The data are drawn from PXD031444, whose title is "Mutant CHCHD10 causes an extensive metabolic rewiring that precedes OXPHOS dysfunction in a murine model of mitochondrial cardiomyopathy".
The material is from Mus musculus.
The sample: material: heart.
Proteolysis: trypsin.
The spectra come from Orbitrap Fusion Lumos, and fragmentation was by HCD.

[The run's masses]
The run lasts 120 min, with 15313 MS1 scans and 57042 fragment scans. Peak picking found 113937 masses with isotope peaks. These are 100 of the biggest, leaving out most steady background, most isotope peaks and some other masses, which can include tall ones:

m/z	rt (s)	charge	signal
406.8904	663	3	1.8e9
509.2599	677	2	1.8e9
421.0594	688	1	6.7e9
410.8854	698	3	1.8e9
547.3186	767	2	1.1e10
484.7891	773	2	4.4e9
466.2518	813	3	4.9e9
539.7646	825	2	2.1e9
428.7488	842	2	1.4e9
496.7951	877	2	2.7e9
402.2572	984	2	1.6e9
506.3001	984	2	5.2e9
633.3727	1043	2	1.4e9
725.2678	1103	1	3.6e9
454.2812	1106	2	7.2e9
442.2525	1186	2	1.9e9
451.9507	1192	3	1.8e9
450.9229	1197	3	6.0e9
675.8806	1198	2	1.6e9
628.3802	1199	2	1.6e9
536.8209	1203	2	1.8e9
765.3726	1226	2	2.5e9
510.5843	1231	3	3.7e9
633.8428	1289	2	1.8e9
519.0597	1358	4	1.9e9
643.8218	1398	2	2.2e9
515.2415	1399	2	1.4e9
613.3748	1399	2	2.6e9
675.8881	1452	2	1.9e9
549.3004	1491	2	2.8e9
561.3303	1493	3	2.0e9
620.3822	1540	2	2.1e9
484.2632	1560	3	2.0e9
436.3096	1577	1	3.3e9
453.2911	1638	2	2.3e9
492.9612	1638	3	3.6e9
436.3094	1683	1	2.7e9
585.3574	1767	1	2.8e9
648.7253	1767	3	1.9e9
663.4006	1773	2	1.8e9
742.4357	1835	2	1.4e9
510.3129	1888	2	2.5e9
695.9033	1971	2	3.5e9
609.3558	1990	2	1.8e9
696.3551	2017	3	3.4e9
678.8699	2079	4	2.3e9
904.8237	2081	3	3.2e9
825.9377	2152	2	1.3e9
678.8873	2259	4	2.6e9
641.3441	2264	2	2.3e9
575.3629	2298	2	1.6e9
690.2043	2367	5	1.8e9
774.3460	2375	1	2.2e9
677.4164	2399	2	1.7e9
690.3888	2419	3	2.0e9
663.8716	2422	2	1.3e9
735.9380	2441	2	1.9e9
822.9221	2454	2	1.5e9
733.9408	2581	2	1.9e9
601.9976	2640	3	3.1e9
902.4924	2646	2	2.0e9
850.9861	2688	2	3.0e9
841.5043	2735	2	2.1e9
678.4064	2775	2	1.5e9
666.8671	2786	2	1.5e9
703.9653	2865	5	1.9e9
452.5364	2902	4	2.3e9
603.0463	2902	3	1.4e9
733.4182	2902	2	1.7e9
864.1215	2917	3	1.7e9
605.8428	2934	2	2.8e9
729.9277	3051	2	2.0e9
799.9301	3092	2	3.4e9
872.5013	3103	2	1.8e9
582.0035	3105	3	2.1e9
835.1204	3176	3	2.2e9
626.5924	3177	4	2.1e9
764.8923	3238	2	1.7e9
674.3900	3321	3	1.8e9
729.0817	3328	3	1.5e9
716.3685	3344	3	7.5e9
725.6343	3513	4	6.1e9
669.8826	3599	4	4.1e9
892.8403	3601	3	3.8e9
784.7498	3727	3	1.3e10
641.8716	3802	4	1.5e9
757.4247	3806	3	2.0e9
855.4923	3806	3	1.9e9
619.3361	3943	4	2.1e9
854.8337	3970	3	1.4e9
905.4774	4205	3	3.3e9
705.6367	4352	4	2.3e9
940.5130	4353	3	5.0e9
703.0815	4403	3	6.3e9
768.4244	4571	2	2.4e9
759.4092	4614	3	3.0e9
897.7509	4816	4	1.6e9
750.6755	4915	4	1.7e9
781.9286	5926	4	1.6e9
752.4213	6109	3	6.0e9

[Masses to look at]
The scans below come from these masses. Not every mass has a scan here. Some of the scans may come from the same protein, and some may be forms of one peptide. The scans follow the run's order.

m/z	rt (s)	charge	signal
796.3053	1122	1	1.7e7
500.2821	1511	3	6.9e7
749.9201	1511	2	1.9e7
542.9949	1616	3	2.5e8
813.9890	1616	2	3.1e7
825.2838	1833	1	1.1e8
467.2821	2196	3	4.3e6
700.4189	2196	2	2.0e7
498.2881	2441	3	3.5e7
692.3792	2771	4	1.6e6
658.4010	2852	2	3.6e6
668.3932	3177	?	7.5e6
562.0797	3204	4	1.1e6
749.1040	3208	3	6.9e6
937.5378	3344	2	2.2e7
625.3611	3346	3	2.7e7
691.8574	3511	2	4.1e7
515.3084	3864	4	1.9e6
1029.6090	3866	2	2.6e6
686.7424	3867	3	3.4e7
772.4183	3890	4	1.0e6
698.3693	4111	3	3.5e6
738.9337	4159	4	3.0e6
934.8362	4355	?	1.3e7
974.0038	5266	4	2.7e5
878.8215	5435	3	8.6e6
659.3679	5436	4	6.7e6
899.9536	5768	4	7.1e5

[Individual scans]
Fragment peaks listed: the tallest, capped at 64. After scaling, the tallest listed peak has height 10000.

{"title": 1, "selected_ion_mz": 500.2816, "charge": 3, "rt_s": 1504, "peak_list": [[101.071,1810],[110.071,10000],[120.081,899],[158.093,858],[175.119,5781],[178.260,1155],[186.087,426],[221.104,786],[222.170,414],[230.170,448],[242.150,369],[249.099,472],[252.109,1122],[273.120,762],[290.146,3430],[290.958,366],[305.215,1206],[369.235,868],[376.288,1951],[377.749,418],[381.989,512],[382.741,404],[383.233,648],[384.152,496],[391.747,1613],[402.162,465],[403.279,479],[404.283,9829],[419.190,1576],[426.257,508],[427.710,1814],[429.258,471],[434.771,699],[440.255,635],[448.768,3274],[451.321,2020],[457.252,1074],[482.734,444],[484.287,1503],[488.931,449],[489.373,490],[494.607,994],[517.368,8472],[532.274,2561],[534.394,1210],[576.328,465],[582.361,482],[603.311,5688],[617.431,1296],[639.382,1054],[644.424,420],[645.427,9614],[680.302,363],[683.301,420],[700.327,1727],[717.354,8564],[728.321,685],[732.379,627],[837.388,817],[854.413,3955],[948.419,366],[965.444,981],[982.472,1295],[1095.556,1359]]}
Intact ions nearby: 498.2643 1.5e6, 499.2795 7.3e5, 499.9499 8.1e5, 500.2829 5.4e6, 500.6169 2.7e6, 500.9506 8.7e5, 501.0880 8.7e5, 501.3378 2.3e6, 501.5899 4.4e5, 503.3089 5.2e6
Peptide call: [TMTpro]-VIQHNALEDR (very high, 99%)
Source protein: Dynamin-like GTPase OPA1, mitochondrial (Opa1, P58281)
Assigned peaks: 110.07 H immonium; 404.28 b1; 645.43 b3; 717.35 y6; 517.37 b2; 175.12 y1; 603.31 y5; 854.41 y7; 290.15 y2; 448.77 b5^2+; 532.27 y4; 376.29 a1; 427.71 y7^2+; 101.07 Q immonium; 700.33 y6-NH3; 391.75 b4^2+; 419.19 y3; 484.29 b6^2+; 1095.56 y9; 617.43 a3; 982.47 y8; 305.22 tag ion; 252.11 int HN; 494.61 prec-NH3^3+; 965.44 y8-NH3; 158.09 y1-NH3; 837.39 y7-NH3; 273.12 y2-NH3; 383.23 b4-NH3^2+; 440.26 b5-NH3^2+; 489.37 a2; 402.16 y3-NH3; 482.73 y8-H2O^2+; 186.09 int NA; 382.74 b4-H2O^2+; 242.15 int IQ

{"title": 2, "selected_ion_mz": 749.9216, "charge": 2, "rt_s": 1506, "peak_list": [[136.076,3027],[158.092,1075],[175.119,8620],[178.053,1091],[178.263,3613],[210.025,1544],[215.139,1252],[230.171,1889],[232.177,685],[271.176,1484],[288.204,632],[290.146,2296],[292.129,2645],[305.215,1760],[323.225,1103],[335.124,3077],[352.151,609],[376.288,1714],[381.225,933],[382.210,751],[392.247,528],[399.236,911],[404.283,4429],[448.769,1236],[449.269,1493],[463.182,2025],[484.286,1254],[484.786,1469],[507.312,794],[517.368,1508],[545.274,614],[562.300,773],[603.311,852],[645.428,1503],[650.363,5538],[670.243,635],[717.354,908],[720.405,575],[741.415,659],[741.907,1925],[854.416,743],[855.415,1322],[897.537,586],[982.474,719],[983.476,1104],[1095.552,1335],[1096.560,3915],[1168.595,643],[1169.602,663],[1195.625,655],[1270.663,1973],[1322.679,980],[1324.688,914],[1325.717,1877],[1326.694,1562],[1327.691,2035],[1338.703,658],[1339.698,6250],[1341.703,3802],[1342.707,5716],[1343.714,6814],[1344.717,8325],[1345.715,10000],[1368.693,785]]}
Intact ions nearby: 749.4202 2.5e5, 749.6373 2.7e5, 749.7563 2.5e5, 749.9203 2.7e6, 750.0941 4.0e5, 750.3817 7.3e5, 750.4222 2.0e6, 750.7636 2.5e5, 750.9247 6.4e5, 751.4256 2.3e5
Same neutral mass as scan 1, at another charge and at about the same time. Shared peaks include scan 1's b6^2+, y1, y2, y5, y6, y7, y8 and y9.
Peptide call: [TMTpro]-VIQHNALEDR (very high, 99%)
Source protein: Dynamin-like GTPase OPA1, mitochondrial (Opa1, P58281)
Assigned peaks: 175.12 y1; 404.28 b1; 290.15 y2; 305.22 tag ion; 376.29 a1; 517.37 b2; 645.43 b3; 484.79 b6^2+ isotope; 1095.55 y9; 484.29 b6^2+; 448.77 b5^2+; 158.09 y1-NH3; 717.35 y6; 603.31 y5; 854.42 y7; 982.47 y8

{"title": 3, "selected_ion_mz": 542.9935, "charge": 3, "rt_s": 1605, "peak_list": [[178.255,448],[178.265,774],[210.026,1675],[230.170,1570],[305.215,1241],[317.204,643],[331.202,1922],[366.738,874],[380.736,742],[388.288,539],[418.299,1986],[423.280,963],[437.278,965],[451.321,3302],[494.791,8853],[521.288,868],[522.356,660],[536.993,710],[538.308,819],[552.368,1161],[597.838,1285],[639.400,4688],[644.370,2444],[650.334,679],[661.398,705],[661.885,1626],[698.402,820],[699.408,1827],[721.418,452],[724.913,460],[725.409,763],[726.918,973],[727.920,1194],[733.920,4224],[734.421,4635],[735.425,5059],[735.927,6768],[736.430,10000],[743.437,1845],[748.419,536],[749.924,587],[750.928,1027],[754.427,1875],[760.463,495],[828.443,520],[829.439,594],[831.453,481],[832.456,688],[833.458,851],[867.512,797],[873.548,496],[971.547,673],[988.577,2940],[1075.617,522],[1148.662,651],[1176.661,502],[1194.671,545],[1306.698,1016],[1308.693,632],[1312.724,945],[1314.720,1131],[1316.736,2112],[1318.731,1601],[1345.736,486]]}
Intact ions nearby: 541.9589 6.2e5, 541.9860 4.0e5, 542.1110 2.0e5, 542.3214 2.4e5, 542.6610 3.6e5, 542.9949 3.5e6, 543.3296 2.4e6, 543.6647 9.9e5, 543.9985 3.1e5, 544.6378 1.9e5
Peptide call: [TMTpro]-RAEVLDSTK[TMTpro] (very high, 99%)
Source protein: Cytochrome b-c1 complex subunit Rieske, mitochondrial (Uqcrfs1, Q9CR68)
Assigned peaks: 494.79 b6^2+; 639.40 y3; 451.32 y1; 988.58 b6; 644.37 b3-NH3; 331.20 b3^2+; 754.43 y4; 743.44 b4-NH3; 305.22 tag ion; 552.37 y2; 437.28 b5^2+; 538.31 b7^2+; 867.51 y5; 380.74 b4^2+; 536.99 prec-H2O^3+; 661.40 b3; 971.55 b6-NH3; 1148.66 a8; 1075.62 b7; 1176.66 b8; 873.55 b5; 760.46 b4

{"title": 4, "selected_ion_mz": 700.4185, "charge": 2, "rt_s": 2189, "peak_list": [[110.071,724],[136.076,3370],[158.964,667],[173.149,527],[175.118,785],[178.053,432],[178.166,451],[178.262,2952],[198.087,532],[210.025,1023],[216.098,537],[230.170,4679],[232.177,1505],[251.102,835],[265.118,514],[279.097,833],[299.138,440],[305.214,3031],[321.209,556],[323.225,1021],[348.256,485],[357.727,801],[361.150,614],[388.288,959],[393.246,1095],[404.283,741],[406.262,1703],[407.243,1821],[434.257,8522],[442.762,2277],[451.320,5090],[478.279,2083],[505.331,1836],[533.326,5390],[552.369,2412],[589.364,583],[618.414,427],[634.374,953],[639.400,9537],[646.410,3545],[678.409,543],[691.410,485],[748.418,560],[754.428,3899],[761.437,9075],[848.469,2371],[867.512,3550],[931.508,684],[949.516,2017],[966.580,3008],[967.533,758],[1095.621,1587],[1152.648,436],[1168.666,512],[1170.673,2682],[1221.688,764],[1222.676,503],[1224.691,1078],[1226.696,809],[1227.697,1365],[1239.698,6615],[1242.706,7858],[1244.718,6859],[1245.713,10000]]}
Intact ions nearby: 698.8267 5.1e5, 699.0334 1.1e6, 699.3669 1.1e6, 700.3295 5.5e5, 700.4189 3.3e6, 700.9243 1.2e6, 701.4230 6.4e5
Relative to scan 3, the neutral mass is about 227.14 Da lighter. The peaks in common include that scan's y1, y2, y3, y4 and y5. Moved by the same mass: scan 3's b3 to 434.26 (b1 here), b4 to 533.33 (b2 here), b5 to 646.41 (b3 here), b6 to 761.44 (b4 here), b7 to 848.47 (b5 here).
Peptide call: [TMTpro]-EVLDSTK[TMTpro] (very high, 99%)
Source protein: Cytochrome b-c1 complex subunit Rieske, mitochondrial (Uqcrfs1, Q9CR68)
Assigned peaks: 639.40 y3; 761.44 b4; 434.26 b1; 533.33 b2; 451.32 y1; 754.43 y4; 867.51 y5; 646.41 b3; 305.21 tag ion; 966.58 y6; 552.37 y2; 848.47 b5; 949.52 b6; 505.33 a2; 406.26 a1; 931.51 b6-H2O; 691.41 prec-H2O^2+; 618.41 a3

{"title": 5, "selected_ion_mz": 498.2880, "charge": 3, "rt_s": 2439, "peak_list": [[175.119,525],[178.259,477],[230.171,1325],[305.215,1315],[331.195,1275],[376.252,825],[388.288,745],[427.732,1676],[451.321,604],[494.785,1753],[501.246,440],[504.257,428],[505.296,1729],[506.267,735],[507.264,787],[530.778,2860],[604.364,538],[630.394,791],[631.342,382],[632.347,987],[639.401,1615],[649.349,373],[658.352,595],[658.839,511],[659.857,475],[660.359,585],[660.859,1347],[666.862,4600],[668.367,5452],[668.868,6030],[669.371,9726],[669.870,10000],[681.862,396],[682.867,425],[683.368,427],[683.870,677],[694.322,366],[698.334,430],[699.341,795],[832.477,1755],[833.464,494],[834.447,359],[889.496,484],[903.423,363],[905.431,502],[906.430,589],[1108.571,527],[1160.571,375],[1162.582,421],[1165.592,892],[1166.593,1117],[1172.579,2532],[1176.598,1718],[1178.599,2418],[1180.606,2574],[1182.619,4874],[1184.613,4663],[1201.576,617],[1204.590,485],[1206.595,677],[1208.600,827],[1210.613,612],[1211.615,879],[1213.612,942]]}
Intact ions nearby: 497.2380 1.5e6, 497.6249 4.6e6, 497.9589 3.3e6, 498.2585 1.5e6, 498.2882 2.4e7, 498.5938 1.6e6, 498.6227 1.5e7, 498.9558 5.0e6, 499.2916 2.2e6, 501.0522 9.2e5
Peptide call: [TMTpro]-AEVLDSTK[TMTpro], carrying a sodium ion in place of a proton (+21.982 Da) at an undetermined site (low, 40%)
Source protein: Cytochrome b-c1 complex subunit Rieske, mitochondrial (Uqcrfs1, Q9CR68), if the peptide is right
Assigned peaks: 494.79 y6^2+; 505.30 b2; 639.40 y3; 305.22 tag ion; 376.25 b1; 451.32 y1; 604.36 b3; 889.50 y5

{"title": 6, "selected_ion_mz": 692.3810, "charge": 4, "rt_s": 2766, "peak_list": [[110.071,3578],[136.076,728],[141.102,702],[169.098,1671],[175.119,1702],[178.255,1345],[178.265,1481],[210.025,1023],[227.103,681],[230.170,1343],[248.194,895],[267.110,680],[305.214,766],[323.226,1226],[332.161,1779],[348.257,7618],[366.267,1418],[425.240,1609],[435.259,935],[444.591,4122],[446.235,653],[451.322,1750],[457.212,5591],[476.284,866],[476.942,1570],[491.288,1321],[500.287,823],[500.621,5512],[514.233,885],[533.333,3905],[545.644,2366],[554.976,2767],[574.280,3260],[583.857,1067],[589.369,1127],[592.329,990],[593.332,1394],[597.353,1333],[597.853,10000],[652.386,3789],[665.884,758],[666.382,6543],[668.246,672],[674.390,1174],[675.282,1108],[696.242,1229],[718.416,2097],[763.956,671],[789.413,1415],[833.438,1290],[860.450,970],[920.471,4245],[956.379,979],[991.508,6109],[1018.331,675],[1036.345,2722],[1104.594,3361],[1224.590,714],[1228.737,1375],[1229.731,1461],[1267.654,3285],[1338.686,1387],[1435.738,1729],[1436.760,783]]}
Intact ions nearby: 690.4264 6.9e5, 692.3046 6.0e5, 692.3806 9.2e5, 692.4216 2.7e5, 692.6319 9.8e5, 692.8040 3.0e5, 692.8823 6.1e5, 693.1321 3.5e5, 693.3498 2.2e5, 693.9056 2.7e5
Peptide call: [TMTpro]-K[TMTpro]VNDEHPAYLASDEITTVR (very high, 99%)
Source protein: Dynamin-like GTPase OPA1, mitochondrial (Opa1, P58281)
Assigned peaks: 597.85 b5^2+; 666.38 b6^2+; 991.51 y9; 500.62 b8^3+; 920.47 y8; 444.59 b6^3+; 533.33 b4^2+; 110.07 H immonium; 1104.59 y10; 1267.65 y11; 554.98 b9^3+; 718.42 y6; 332.16 int PAY; 1435.74 y13; 175.12 y1; 169.10 int PA; 476.94 b7^3+; 1338.69 y12; 833.44 y7; 589.37 y5; 476.28 y4; 305.21 tag ion; 136.08 Y immonium; 141.10 int PA-CO; 267.11 int EH

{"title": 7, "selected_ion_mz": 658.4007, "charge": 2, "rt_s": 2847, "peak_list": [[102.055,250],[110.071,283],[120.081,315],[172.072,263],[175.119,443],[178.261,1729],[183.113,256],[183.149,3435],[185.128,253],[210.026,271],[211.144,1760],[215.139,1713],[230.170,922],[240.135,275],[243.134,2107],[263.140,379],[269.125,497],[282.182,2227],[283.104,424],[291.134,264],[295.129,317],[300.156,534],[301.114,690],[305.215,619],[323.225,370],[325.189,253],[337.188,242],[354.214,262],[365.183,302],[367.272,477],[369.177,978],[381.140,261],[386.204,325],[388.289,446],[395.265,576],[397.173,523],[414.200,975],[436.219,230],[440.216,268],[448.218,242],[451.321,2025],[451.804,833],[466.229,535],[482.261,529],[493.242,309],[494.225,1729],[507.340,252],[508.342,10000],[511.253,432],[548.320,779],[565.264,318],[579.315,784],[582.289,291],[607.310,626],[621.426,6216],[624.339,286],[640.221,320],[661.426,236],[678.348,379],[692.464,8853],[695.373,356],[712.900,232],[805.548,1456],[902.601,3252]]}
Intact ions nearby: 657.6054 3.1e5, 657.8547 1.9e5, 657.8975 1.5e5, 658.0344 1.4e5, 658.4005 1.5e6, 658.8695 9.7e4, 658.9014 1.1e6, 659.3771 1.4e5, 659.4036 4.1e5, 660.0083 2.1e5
Peptide call: LEGNPIALGK[TMTpro] (very high, 99%)
Source protein: Mimecan (Ogn, Q62000)
Assigned peaks: 508.34 y2; 692.46 y4; 621.43 y3; 183.15 int PI-CO; 902.60 y6; 282.18 int PIA; 243.13 b2; 451.32 y1; 211.14 int PI; 494.23 b5-NH3; 215.14 a2; 805.55 y5; 414.20 b4; 451.80 y6^2+; 301.11 int EGN; 607.31 b6-NH3; 305.22 tag ion; 395.27 int PIAL; 300.16 b3; 397.17 b4-NH3; 269.13 int GNP; 511.25 b5; 283.10 int EGN-H2O; 678.35 b7-NH3; 695.37 b7; 386.20 a4; 493.24 b5-H2O; 624.34 b6; 172.07 int GN; 325.19 int NPI; 185.13 int IA; 102.06 E immonium

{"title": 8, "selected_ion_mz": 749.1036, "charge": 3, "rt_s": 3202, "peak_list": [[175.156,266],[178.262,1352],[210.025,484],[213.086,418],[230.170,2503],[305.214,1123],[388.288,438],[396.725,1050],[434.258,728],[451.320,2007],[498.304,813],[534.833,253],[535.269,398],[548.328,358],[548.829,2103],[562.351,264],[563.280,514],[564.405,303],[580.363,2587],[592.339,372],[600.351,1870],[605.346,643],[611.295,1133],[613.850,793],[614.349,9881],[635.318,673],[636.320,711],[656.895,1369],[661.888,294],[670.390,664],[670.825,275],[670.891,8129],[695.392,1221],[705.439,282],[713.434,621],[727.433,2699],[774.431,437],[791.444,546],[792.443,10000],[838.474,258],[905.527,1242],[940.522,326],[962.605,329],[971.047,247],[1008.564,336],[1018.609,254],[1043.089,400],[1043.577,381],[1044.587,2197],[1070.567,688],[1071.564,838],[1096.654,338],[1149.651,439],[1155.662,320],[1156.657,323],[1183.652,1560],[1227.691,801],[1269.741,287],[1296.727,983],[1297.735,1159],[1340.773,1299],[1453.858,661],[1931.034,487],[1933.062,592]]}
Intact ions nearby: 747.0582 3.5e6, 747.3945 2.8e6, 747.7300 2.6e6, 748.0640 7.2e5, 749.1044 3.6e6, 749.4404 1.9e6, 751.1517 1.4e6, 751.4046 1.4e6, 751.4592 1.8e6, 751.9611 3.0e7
Peptide call: [TMTpro]-EK[TMTpro]ETMIIPDEK[TMTpro] (very high, 99%)
Source protein: Mimecan (Ogn, Q62000)
Assigned peaks: 792.44 y4; 614.35 b5^2+; 670.89 b6^2+; 727.43 b7^2+; 580.36 y2; 548.83 b4^2+; 451.32 y1; 1340.77 b6; 905.53 y5; 695.39 y3; 305.21 tag ion; 396.73 y4^2+; 498.30 b3^2+; 1227.69 b5; 434.26 b1; 1453.86 b7; 605.35 b5-H2O^2+; 1149.65 y7; 774.43 y4-H2O; 213.09 int PD; 1096.65 b4; 661.89 b6-H2O^2+; 562.35 y2-H2O; 1018.61 y6

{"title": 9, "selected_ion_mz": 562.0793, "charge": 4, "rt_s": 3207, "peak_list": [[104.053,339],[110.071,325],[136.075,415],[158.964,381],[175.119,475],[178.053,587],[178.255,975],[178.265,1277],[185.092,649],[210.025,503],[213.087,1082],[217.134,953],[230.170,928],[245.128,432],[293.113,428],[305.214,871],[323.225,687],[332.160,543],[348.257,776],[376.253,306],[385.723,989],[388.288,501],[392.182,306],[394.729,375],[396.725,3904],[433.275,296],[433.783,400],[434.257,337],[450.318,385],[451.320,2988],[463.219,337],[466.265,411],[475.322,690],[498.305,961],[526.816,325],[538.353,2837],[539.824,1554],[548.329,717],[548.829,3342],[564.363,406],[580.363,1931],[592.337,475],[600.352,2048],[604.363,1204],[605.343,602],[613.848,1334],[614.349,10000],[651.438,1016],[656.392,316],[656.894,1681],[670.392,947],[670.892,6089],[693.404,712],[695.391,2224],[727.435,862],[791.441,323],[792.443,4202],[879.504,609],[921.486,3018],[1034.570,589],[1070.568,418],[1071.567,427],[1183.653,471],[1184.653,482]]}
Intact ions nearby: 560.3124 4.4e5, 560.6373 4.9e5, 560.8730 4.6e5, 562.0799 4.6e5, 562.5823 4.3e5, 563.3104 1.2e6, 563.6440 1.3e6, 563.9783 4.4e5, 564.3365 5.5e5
Same neutral mass as scan 8, at another charge and at about the same time. The peaks in common include scan 8's b5^2+, b6^2+, b7^2+, y1, y2, y3, y4 and y4^2+.
Peptide call: [TMTpro]-EK[TMTpro]ETMIIPDEK[TMTpro] (very high, 99%)
Source protein: Mimecan (Ogn, Q62000)
Assigned peaks: 614.35 b5^2+; 670.89 b6^2+; 792.44 y4; 396.73 y4^2+; 548.83 b4^2+; 451.32 y1; 695.39 y3; 580.36 y2; 539.82 b4-H2O^2+; 213.09 int PD; 498.31 b3^2+; 305.21 tag ion; 727.44 b7^2+; 185.09 int PD-CO; 605.34 b5-H2O^2+; 433.78 b2^2+; 104.05 M immonium; 434.26 b1

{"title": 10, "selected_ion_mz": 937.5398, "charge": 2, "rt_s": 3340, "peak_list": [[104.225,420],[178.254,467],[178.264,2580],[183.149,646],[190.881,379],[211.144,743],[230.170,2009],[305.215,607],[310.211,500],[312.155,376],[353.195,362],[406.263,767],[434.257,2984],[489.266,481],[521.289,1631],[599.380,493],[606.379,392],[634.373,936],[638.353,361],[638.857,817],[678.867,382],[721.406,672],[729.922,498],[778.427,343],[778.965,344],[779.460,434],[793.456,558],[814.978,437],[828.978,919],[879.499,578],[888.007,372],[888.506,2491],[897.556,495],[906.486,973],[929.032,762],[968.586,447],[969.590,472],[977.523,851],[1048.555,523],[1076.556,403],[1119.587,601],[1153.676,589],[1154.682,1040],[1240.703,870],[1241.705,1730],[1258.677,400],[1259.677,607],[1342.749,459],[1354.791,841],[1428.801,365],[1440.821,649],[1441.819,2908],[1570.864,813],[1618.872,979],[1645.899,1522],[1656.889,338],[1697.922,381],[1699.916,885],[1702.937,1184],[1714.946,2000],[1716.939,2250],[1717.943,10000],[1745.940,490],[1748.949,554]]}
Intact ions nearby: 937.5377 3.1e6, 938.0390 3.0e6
Peptide call: [TMTpro]-ESLSGQAAARPLVATV (very high, 99%)
Source protein: Cytochrome b-c1 complex subunit Rieske, mitochondrial (Uqcrfs1, Q9CR68)
Assigned peaks: 434.26 b1; 521.29 b2; 906.49 b6; 634.37 b3; 1240.70 y13; 977.52 b7; 406.26 a1; 929.03 prec-NH3^2+; 721.41 b4; 1440.82 y15; 305.22 tag ion; 1259.68 b10-NH3 isotope; 1153.68 y12; 1048.56 b8; 310.21 int PLV; 897.56 y9; 599.38 y6; 969.59 y10 isotope; 968.59 y10; 1258.68 b10-NH3; 606.38 a3; 638.35 b10^2+; 778.43 b5

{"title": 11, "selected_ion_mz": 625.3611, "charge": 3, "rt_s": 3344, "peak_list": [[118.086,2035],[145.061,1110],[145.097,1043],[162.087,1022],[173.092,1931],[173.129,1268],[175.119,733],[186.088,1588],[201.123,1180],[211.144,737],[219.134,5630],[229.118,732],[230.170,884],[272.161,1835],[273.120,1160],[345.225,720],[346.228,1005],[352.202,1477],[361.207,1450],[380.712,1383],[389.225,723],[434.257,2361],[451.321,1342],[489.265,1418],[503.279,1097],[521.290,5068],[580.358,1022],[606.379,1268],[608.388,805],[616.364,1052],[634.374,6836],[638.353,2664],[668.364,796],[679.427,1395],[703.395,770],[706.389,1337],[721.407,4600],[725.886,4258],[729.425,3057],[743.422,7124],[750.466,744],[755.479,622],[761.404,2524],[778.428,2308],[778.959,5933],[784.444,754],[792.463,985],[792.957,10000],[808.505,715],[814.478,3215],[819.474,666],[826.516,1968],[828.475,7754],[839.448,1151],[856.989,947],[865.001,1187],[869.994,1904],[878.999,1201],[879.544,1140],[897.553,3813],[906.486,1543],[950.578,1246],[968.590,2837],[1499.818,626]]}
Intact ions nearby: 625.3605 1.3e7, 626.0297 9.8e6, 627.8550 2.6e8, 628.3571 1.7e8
Same neutral mass as scan 10, at another charge and at about the same time. Recurring here: scan 10's b2, b3, b4, b5, b6, b10^2+, y9 and y10.
Peptide call: [TMTpro]-ESLSGQAAARPLVATV (very high, 99%)
Source protein: Cytochrome b-c1 complex subunit Rieske, mitochondrial (Uqcrfs1, Q9CR68)
Assigned peaks: 792.96 b13^2+; 828.48 b14^2+; 743.42 b12^2+; 634.37 b3; 219.13 y2; 521.29 b2; 721.41 b4; 897.55 y9; 968.59 y10; 638.35 b10^2+; 434.26 b1; 778.43 b5; 118.09 y1; 826.52 y8; 173.09 int AT; 869.99 b15-H2O^2+; 272.16 y3-H2O; 186.09 int GQ; 906.49 b6; 606.38 a3; 950.58 y10-H2O; 879.00 b15^2+; 201.12 y2-H2O; 273.12 int SGQ; 879.54 y9-H2O; 145.06 int SG; 503.28 b2-H2O; 616.36 b3-H2O; 145.10 int AT-CO; 703.40 b4-H2O; 784.44 b13-NH3^2+; 211.14 int PL; 808.51 y8-H2O; 819.47 b14-H2O^2+; 755.48 y7

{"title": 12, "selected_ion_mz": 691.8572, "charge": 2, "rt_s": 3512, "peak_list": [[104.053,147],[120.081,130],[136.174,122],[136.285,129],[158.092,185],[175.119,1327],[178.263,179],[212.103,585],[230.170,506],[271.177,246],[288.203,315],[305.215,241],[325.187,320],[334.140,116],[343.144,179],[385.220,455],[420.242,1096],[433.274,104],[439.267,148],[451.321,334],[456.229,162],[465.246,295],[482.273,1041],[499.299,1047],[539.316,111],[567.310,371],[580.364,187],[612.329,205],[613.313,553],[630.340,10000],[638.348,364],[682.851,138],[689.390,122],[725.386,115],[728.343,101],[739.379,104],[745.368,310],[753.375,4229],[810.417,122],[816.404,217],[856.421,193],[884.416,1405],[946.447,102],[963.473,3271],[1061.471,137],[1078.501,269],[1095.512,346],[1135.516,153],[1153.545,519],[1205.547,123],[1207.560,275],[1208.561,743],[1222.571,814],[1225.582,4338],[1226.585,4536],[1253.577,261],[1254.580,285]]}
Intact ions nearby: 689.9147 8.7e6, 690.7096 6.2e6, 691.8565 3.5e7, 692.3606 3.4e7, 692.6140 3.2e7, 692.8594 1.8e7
Peptide call: [TMTpro]-DFADMPNLR (very high, 99%)
Source protein: Mimecan (Ogn, Q62000)
Assigned peaks: 630.34 y5; 753.38 b4; 963.47 y8; 884.42 b5; 175.12 y1; 420.24 b1; 499.30 y4; 482.27 y4-NH3; 212.10 int PN; 613.31 y5-NH3; 385.22 y3-NH3; 567.31 b2; 638.35 b3; 1095.51 b7; 325.19 int PNL; 288.20 y2; 745.37 y6; 271.18 y2-NH3; 305.22 tag ion; 816.40 y7; 856.42 a5; 158.09 y1-NH3; 343.14 int MPN; 456.23 int MPNL; 104.05 M immonium; 682.85 prec-H2O^2+; 120.08 F immonium; 334.14 int FAD; 539.32 a2; 946.45 y8-NH3; 728.34 y6-NH3

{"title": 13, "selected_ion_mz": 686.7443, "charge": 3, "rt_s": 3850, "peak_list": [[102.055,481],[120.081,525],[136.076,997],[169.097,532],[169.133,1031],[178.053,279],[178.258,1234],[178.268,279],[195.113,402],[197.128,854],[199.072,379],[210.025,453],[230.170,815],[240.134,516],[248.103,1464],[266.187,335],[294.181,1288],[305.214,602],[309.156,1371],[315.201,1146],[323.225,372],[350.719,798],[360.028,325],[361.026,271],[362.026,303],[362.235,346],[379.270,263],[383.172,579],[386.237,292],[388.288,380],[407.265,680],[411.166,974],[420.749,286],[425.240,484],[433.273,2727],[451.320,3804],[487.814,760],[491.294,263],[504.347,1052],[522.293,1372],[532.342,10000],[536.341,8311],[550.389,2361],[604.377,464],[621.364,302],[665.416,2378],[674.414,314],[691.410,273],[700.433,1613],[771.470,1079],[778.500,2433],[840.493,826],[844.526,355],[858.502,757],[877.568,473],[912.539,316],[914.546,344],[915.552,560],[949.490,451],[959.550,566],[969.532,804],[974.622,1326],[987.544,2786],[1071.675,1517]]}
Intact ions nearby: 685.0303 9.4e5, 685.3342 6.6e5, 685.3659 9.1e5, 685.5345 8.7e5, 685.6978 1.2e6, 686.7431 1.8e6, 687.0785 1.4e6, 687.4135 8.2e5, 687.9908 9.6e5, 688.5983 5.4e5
Peptide call: [TMTpro]-GAVPAASEPPVLDVK[TMTpro] (very high, 99%)
Source protein: Cytochrome b-c1 complex subunit Rieske, mitochondrial (Uqcrfs1, Q9CR68)
Assigned peaks: 532.34 b3; 536.34 y7^2+; 451.32 y1; 987.54 b8; 433.27 b2; 778.50 y4; 665.42 y3; 550.39 y2; 700.43 b5; 1071.68 y7; 522.29 int PPVLD; 974.62 y6; 294.18 int PPV; 771.47 b6; 504.35 a3; 169.13 int VP-CO; 197.13 int VP; 840.49 b7-H2O; 969.53 b8-H2O; 487.81 y6^2+; 858.50 b7; 407.27 int PPVL; 305.21 tag ion; 959.55 a8; 169.10 int PA; 240.13 int PAA; 425.24 int PVLD; 102.06 E immonium; 877.57 y5; 195.11 int PP; 362.24 b1; 621.36 int PPVLDV

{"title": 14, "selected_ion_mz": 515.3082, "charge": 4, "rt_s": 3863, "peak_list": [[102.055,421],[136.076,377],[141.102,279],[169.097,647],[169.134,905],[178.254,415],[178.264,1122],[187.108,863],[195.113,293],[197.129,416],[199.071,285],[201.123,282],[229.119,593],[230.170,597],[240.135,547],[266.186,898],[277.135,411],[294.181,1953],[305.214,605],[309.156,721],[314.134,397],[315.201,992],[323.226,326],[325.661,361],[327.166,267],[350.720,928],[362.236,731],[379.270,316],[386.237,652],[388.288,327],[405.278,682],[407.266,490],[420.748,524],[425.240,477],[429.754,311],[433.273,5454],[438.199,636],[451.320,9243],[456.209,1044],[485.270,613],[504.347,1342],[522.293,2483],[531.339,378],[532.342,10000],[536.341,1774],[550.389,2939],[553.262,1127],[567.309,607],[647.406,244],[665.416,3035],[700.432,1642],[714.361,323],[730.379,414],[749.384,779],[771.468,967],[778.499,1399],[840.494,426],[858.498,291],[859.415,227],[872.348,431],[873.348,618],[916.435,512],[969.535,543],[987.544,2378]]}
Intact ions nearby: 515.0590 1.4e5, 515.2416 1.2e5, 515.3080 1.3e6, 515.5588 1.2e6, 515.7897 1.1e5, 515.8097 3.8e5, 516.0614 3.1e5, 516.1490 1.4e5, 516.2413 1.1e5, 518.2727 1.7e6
Same neutral mass as scan 13, in a different charge state and at about the same time. Recurring here: scan 13's b6, b7, b8, y1, y2, y3, y4 and y7^2+.
Peptide call: [TMTpro]-GAVPAASEPPVLDVK[TMTpro] (very high, 99%)
Source protein: Cytochrome b-c1 complex subunit Rieske, mitochondrial (Uqcrfs1, Q9CR68)
Assigned peaks: 532.34 b3; 451.32 y1; 433.27 b2; 665.42 y3; 550.39 y2; 522.29 int PPVLD; 987.54 b8; 294.18 int PPV; 536.34 y7^2+; 700.43 b5; 778.50 y4; 504.35 a3; 553.26 int PAASEP; 456.21 int PAASE; 771.47 b6; 169.13 int VP-CO; 362.24 b1; 405.28 a2; 169.10 int PA; 305.21 tag ion; 229.12 int LD; 240.14 int PAA; 969.54 b8-H2O; 407.27 int PPVL; 425.24 int PVLD; 840.49 b7-H2O; 102.06 E immonium; 197.13 int VP; 314.13 int SEP; 195.11 int PP; 858.50 b7; 201.12 int LD-CO; 141.10 int PA-CO; 327.17 int PAAS; 647.41 y3-H2O

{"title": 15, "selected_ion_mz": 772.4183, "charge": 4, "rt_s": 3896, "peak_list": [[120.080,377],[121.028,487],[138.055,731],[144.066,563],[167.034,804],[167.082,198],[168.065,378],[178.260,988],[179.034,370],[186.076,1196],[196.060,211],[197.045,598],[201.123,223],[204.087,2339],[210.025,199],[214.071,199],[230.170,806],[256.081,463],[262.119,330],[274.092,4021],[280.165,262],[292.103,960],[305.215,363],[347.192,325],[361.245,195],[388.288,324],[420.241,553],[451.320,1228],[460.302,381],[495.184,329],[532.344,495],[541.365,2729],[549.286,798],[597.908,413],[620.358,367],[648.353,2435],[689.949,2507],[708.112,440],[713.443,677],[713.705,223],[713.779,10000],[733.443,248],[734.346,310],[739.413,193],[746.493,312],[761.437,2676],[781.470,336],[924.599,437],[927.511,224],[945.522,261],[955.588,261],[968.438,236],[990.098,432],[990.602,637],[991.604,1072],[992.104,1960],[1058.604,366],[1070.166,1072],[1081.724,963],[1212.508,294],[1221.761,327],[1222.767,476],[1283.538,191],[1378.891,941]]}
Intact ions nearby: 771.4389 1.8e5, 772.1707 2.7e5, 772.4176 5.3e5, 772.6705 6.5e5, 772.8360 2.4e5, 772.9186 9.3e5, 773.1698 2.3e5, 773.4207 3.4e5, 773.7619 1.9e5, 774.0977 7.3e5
Peptide call: [TMTpro]-DEVIPSLPTK[TMTpro]K[TMTpro] with O-linked sugar of composition HexNAc1Hex1NeuAc2 (+947.323 Da); the site is not settled (high, 90%)
Source protein: Mimecan (Ogn, Q62000)
Assigned peaks: 713.78 Y0^3+; 274.09 NeuAc-H2O oxonium; 541.37 y4^2+; 761.44 b4; 689.95 y7^2+; 648.35 b3; 204.09 HexNAc oxonium; 451.32 y1; 186.08 HexNAc-H2O oxonium; 1070.17 Y0^2+; 1081.72 y4; 292.10 NeuAc oxonium; 1378.89 y7; 549.29 b2; 138.06 HexNAc fragment oxonium; 144.07 HexNAc fragment oxonium; 420.24 b1; 597.91 y5^2+; 460.30 y7^3+; 168.07 HexNAc-2H2O oxonium; 620.36 a3; 1058.60 b7; 305.22 tag ion; 781.47 Y1^3+; 746.49 y8^2+; 945.52 b6; 733.44 a4; 927.51 b6-H2O; 201.12 int SL; 361.25 y4^3+

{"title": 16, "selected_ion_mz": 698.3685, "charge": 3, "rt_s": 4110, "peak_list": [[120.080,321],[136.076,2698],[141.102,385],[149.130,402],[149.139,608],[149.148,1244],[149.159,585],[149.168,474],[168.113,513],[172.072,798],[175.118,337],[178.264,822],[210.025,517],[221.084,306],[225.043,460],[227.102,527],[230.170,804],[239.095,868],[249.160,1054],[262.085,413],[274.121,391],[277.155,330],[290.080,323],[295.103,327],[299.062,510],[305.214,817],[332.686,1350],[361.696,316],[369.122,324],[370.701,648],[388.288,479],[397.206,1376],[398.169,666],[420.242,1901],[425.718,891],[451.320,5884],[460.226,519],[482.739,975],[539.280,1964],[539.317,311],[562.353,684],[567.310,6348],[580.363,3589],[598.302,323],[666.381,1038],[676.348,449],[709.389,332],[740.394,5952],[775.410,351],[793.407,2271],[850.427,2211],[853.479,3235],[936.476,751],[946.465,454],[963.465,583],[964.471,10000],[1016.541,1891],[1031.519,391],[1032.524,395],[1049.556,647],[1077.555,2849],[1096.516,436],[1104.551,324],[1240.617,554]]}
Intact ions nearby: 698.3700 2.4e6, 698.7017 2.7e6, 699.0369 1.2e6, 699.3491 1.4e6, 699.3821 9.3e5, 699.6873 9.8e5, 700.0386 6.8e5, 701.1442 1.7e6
Peptide call: [TMTpro]-DFPEGNIYLC[Carbamidomethyl]EK[TMTpro] (very high, 99%)
Source protein: Lipid droplet-associated hydrolase (Ldah, Q8BVA5)
Assigned peaks: 964.47 b6; 567.31 b2; 740.39 y3; 451.32 y1; 580.36 y2; 853.48 y4; 1077.56 b7; 136.08 Y immonium; 793.41 b4; 850.43 b5; 420.24 b1; 1016.54 y5; 249.16 int IY-CO; 305.21 tag ion; 172.07 int GN; 936.48 a6; 562.35 y2-H2O; 398.17 int PEGN; 370.70 y3^2+; 1049.56 a7; 1240.62 b8; 227.10 int PE; 946.47 b6-H2O; 262.09 int C[Carbamidomethyl]E-CO; 274.12 int LC[Carbamidomethyl]; 277.16 int IY; 290.08 int C[Carbamidomethyl]E; 120.08 F immonium; 361.70 y3-H2O^2+; 539.32 a2

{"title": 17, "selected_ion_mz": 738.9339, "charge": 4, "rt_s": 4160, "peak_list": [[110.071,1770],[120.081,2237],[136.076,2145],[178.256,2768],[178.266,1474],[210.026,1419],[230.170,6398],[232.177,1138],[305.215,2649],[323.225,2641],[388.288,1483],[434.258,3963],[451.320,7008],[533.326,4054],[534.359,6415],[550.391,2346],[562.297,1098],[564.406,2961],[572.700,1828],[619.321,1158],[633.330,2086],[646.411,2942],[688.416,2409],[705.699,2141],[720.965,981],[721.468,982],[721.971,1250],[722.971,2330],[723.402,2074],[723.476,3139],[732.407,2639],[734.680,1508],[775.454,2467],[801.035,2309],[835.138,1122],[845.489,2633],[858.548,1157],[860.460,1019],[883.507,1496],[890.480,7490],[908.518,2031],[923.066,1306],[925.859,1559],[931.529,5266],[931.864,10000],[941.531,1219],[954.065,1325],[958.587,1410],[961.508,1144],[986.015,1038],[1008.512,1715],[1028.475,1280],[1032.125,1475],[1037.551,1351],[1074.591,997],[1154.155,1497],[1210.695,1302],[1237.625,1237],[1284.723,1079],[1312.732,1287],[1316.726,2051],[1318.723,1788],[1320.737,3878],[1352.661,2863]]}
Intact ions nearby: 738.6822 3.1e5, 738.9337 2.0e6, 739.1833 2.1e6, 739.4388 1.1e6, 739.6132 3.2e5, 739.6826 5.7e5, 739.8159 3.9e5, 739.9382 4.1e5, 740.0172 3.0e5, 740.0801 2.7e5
Peptide call: [TMTpro]-EVLEDFAEDGEK[TMTpro]K[TMTpro]VK[TMTpro] (very high, 99%)
Source protein: Dynamin-like GTPase OPA1, mitochondrial (Opa1, P58281)
Assigned peaks: 890.48 b5; 451.32 y1; 534.36 y6^3+; 533.33 b2; 434.26 b1; 646.41 b3; 1352.66 b9; 305.22 tag ion; 775.45 b4; 688.42 y10^3+; 550.39 y2; 801.04 y6^2+; 120.08 F immonium; 572.70 y7^3+; 734.68 prec-NH3^4+; 1154.16 y12^2+; 1032.13 y10^2+; 958.59 y9^2+; 1037.55 b6; 923.07 y8^2+; 1210.70 y13^2+; 1237.63 b8; 858.55 y7^2+; 986.02 b12^2+

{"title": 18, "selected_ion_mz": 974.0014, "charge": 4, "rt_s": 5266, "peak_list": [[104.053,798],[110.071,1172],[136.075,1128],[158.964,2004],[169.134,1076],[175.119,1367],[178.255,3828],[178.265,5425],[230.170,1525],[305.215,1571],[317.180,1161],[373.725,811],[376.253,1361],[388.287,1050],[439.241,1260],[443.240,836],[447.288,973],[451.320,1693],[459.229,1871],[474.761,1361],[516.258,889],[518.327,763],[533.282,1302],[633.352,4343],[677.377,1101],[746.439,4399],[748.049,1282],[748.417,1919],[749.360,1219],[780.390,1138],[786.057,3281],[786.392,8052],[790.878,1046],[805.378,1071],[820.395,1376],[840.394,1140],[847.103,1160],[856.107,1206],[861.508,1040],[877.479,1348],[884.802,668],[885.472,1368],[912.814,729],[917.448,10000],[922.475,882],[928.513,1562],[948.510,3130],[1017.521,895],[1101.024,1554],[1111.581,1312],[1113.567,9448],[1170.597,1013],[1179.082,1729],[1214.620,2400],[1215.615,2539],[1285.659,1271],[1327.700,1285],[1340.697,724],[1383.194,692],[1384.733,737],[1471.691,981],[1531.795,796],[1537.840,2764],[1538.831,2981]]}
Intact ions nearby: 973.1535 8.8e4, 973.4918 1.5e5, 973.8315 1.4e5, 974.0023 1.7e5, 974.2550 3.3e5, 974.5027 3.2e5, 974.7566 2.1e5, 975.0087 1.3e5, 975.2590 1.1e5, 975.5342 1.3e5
Peptide call: [TMTpro]-AAADLMAYC[Carbamidomethyl]EAHAK[TMTpro]EDPLLTPVPASENPFR (very high, 99%)
Source protein: Guanine nucleotide-binding protein G(I)/G(S)/G(O) subunit gamma-2 (Gng2, P63213)
Assigned peaks: 917.45 y8; 1113.57 y10; 786.39 b16^3+ isotope; 746.44 b5; 633.35 b4; 786.06 b16^3+; 948.51 b7; 1538.83 y14 isotope; 1537.84 y14; 1215.62 y11 isotope; 1214.62 y11; 748.42 int AK[TMTpro]ED; 459.23 y8^2+; 305.22 tag ion; 820.40 y7; 175.12 y1; 376.25 b1; 877.48 b6; 1111.58 b8; 533.28 y4; 1327.70 y12; 749.36 y6; 856.11 b18^3+; 110.07 H immonium; 840.39 b13^2+; 136.08 Y immonium; 677.38 int K[TMTpro]ED; 1471.69 b11; 447.29 b2; 516.26 y4-NH3; 104.05 M immonium; 518.33 b3; 1383.19 y22-NH3^2+

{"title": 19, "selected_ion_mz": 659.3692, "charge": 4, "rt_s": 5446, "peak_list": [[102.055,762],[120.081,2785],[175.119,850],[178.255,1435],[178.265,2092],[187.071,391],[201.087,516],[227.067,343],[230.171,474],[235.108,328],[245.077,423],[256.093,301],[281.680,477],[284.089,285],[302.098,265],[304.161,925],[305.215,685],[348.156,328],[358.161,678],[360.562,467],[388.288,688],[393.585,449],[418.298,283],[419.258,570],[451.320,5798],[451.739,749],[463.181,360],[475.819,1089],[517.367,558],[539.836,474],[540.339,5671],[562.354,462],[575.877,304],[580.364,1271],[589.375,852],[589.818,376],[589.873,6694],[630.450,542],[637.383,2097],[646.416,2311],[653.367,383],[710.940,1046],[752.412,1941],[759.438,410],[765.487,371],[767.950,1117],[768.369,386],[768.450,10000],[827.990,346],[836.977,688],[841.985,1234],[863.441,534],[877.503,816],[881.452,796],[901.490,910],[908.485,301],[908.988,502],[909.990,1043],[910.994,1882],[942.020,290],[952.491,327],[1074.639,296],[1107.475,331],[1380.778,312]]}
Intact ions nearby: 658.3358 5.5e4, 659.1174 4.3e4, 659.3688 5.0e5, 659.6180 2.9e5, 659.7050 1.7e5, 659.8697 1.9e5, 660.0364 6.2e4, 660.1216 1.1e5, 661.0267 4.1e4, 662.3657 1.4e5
Peptide call: [TMTpro]-NVK[TMTpro]EVLEDFAEDGEK[TMTpro] (very high, 99%)
Source protein: Dynamin-like GTPase OPA1, mitochondrial (Opa1, P58281)
Assigned peaks: 768.45 b8^2+; 589.87 b5^2+; 451.32 y1; 540.34 b4^2+; 120.08 F immonium; 646.42 b6^2+; 637.38 y3; 752.41 y4; 580.36 y2; 841.99 b9^2+; 475.82 b3^2+; 710.94 b7^2+; 877.50 b10^2+; 881.45 y5; 102.06 E immonium; 305.22 tag ion; 358.16 int LED; 419.26 b1; 863.44 y5-H2O; 201.09 int AE; 281.68 y2-H2O^2+; 562.35 y2-H2O; 245.08 int ED; 759.44 b8-H2O^2+; 187.07 int GE; 463.18 int EDFA; 227.07 int ED-H2O; 348.16 int FAE; 952.49 y6; 942.02 b11^2+; 284.09 int EDG-H2O; 302.10 int EDG

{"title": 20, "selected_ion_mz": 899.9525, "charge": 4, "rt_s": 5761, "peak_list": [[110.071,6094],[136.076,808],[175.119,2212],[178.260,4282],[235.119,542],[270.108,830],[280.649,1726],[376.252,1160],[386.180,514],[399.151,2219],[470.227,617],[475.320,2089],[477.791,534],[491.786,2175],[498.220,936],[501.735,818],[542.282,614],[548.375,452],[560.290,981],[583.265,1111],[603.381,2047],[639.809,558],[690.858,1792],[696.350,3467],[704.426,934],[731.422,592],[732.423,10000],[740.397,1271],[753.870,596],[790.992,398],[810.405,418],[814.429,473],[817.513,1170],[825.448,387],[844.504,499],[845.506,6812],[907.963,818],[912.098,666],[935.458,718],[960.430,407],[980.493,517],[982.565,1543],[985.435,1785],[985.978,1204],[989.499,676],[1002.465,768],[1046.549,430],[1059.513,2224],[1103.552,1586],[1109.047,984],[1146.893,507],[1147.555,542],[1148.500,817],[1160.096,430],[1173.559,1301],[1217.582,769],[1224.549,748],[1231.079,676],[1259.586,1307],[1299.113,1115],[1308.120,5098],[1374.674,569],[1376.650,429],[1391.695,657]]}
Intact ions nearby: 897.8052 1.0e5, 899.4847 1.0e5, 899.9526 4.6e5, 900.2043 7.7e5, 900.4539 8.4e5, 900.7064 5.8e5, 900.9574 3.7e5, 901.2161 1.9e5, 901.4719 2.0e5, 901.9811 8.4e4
Peptide call: [TMTpro]-AVQEIHPGDEVFTSYIDLLYPTEDRNDR (very high, 99%)
Source protein: N-lysine methyltransferase SMYD2 (Smyd2, Q8R5A0)
Assigned peaks: 732.42 b4; 845.51 b5; 110.07 H immonium; 1308.12 y22^2+; 696.35 y11^2+; 1059.51 y17^2+; 399.15 int PGDE; 175.12 y1; 491.79 b6^2+; 475.32 b2; 603.38 b3; 690.86 b10^2+; 985.44 y8-NH3; 280.65 y4^2+; 1103.55 b17^2+; 982.57 b6; 1259.59 y21^2+; 1173.56 y19^2+; 740.40 b11^2+; 985.98 y16^2+; 817.51 a5; 376.25 b1; 1299.11 y22-H2O^2+; 583.27 y9^2+; 1109.05 y18^2+; 560.29 y4; 498.22 int PGDEV; 704.43 a4; 270.11 int PGD; 907.96 b14^2+; 501.74 y8^2+; 1148.50 y9-NH3; 136.08 Y immonium; 1002.47 y8; 935.46 y15^2+; 1231.08 y20^2+; 989.50 b15^2+; 1391.70 y11; 542.28 y4-H2O; 753.87 y12^2+; 1374.67 y11-NH3; 639.81 y10^2+; 235.12 int HP; 980.49 b15-H2O^2+; 386.18 y3-H2O; 1160.10 b18^2+; 1376.65 y23^2+; 810.41 y13^2+

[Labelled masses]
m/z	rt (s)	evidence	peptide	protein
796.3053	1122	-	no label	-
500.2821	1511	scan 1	[TMTpro]-VIQHNALEDR	Opa1
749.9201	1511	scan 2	[TMTpro]-VIQHNALEDR	Opa1
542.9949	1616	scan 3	[TMTpro]-RAEVLDSTK[TMTpro]	Uqcrfs1
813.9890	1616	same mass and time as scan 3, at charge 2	[TMTpro]-RAEVLDSTK[TMTpro]	Uqcrfs1
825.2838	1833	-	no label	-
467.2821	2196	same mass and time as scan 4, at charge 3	[TMTpro]-EVLDSTK[TMTpro]	Uqcrfs1
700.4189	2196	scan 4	[TMTpro]-EVLDSTK[TMTpro]	Uqcrfs1
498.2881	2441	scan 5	[TMTpro]-AEVLDSTK[TMTpro] with a sodium ion in place of a proton (+21.982 Da) (unlocalised) (only a guess)	Uqcrfs1, if the peptide is right
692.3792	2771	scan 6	[TMTpro]-K[TMTpro]VNDEHPAYLASDEITTVR	Opa1
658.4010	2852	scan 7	LEGNPIALGK[TMTpro]	Ogn
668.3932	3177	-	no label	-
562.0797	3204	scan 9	[TMTpro]-EK[TMTpro]ETMIIPDEK[TMTpro]	Ogn
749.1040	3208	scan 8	[TMTpro]-EK[TMTpro]ETMIIPDEK[TMTpro]	Ogn
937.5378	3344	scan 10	[TMTpro]-ESLSGQAAARPLVATV	Uqcrfs1
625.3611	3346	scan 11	[TMTpro]-ESLSGQAAARPLVATV	Uqcrfs1
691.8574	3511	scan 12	[TMTpro]-DFADMPNLR	Ogn
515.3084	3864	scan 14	[TMTpro]-GAVPAASEPPVLDVK[TMTpro]	Uqcrfs1
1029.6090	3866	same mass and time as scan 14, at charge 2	[TMTpro]-GAVPAASEPPVLDVK[TMTpro]	Uqcrfs1
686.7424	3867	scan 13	[TMTpro]-GAVPAASEPPVLDVK[TMTpro]	Uqcrfs1
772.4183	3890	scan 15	[TMTpro]-DEVIPSLPTK[TMTpro]K[TMTpro] with O-linked sugar of composition HexNAc1Hex1NeuAc2 (+947.323 Da); the site is not settled	Ogn
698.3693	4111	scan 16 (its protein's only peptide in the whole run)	[TMTpro]-DFPEGNIYLC[Carbamidomethyl]EK[TMTpro]	Ldah (rests on one peptide)
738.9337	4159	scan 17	[TMTpro]-EVLEDFAEDGEK[TMTpro]K[TMTpro]VK[TMTpro]	Opa1
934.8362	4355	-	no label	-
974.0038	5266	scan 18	[TMTpro]-AAADLMAYC[Carbamidomethyl]EAHAK[TMTpro]EDPLLTPVPASENPFR	Gng2
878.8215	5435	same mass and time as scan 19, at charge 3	[TMTpro]-NVK[TMTpro]EVLEDFAEDGEK[TMTpro]	Opa1
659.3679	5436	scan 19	[TMTpro]-NVK[TMTpro]EVLEDFAEDGEK[TMTpro]	Opa1
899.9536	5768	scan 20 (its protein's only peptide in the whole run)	[TMTpro]-AVQEIHPGDEVFTSYIDLLYPTEDRNDR	Smyd2 (rests on one peptide)

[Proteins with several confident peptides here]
- Scans 1, 2, 6, 17 and 19: 4 peptides of Dynamin-like GTPase OPA1, mitochondrial (Opa1, P58281). These scans cover residues 724-733, 800-818 and 909-926 of its 960 residues.
- Scans 3, 4, 10, 11, 13 and 14: 4 peptides of Cytochrome b-c1 complex subunit Rieske, mitochondrial (Uqcrfs1, Q9CR68). These scans cover residues 32-46, 53-68 and 93-101 of its 274 residues. Scan 5 may belong here too.
- Scans 7, 8, 9, 12 and 15: 4 peptides of Mimecan (Ogn, Q62000). These scans cover residues 59-69, 76-86, 138-146 and 272-281 of its 298 residues.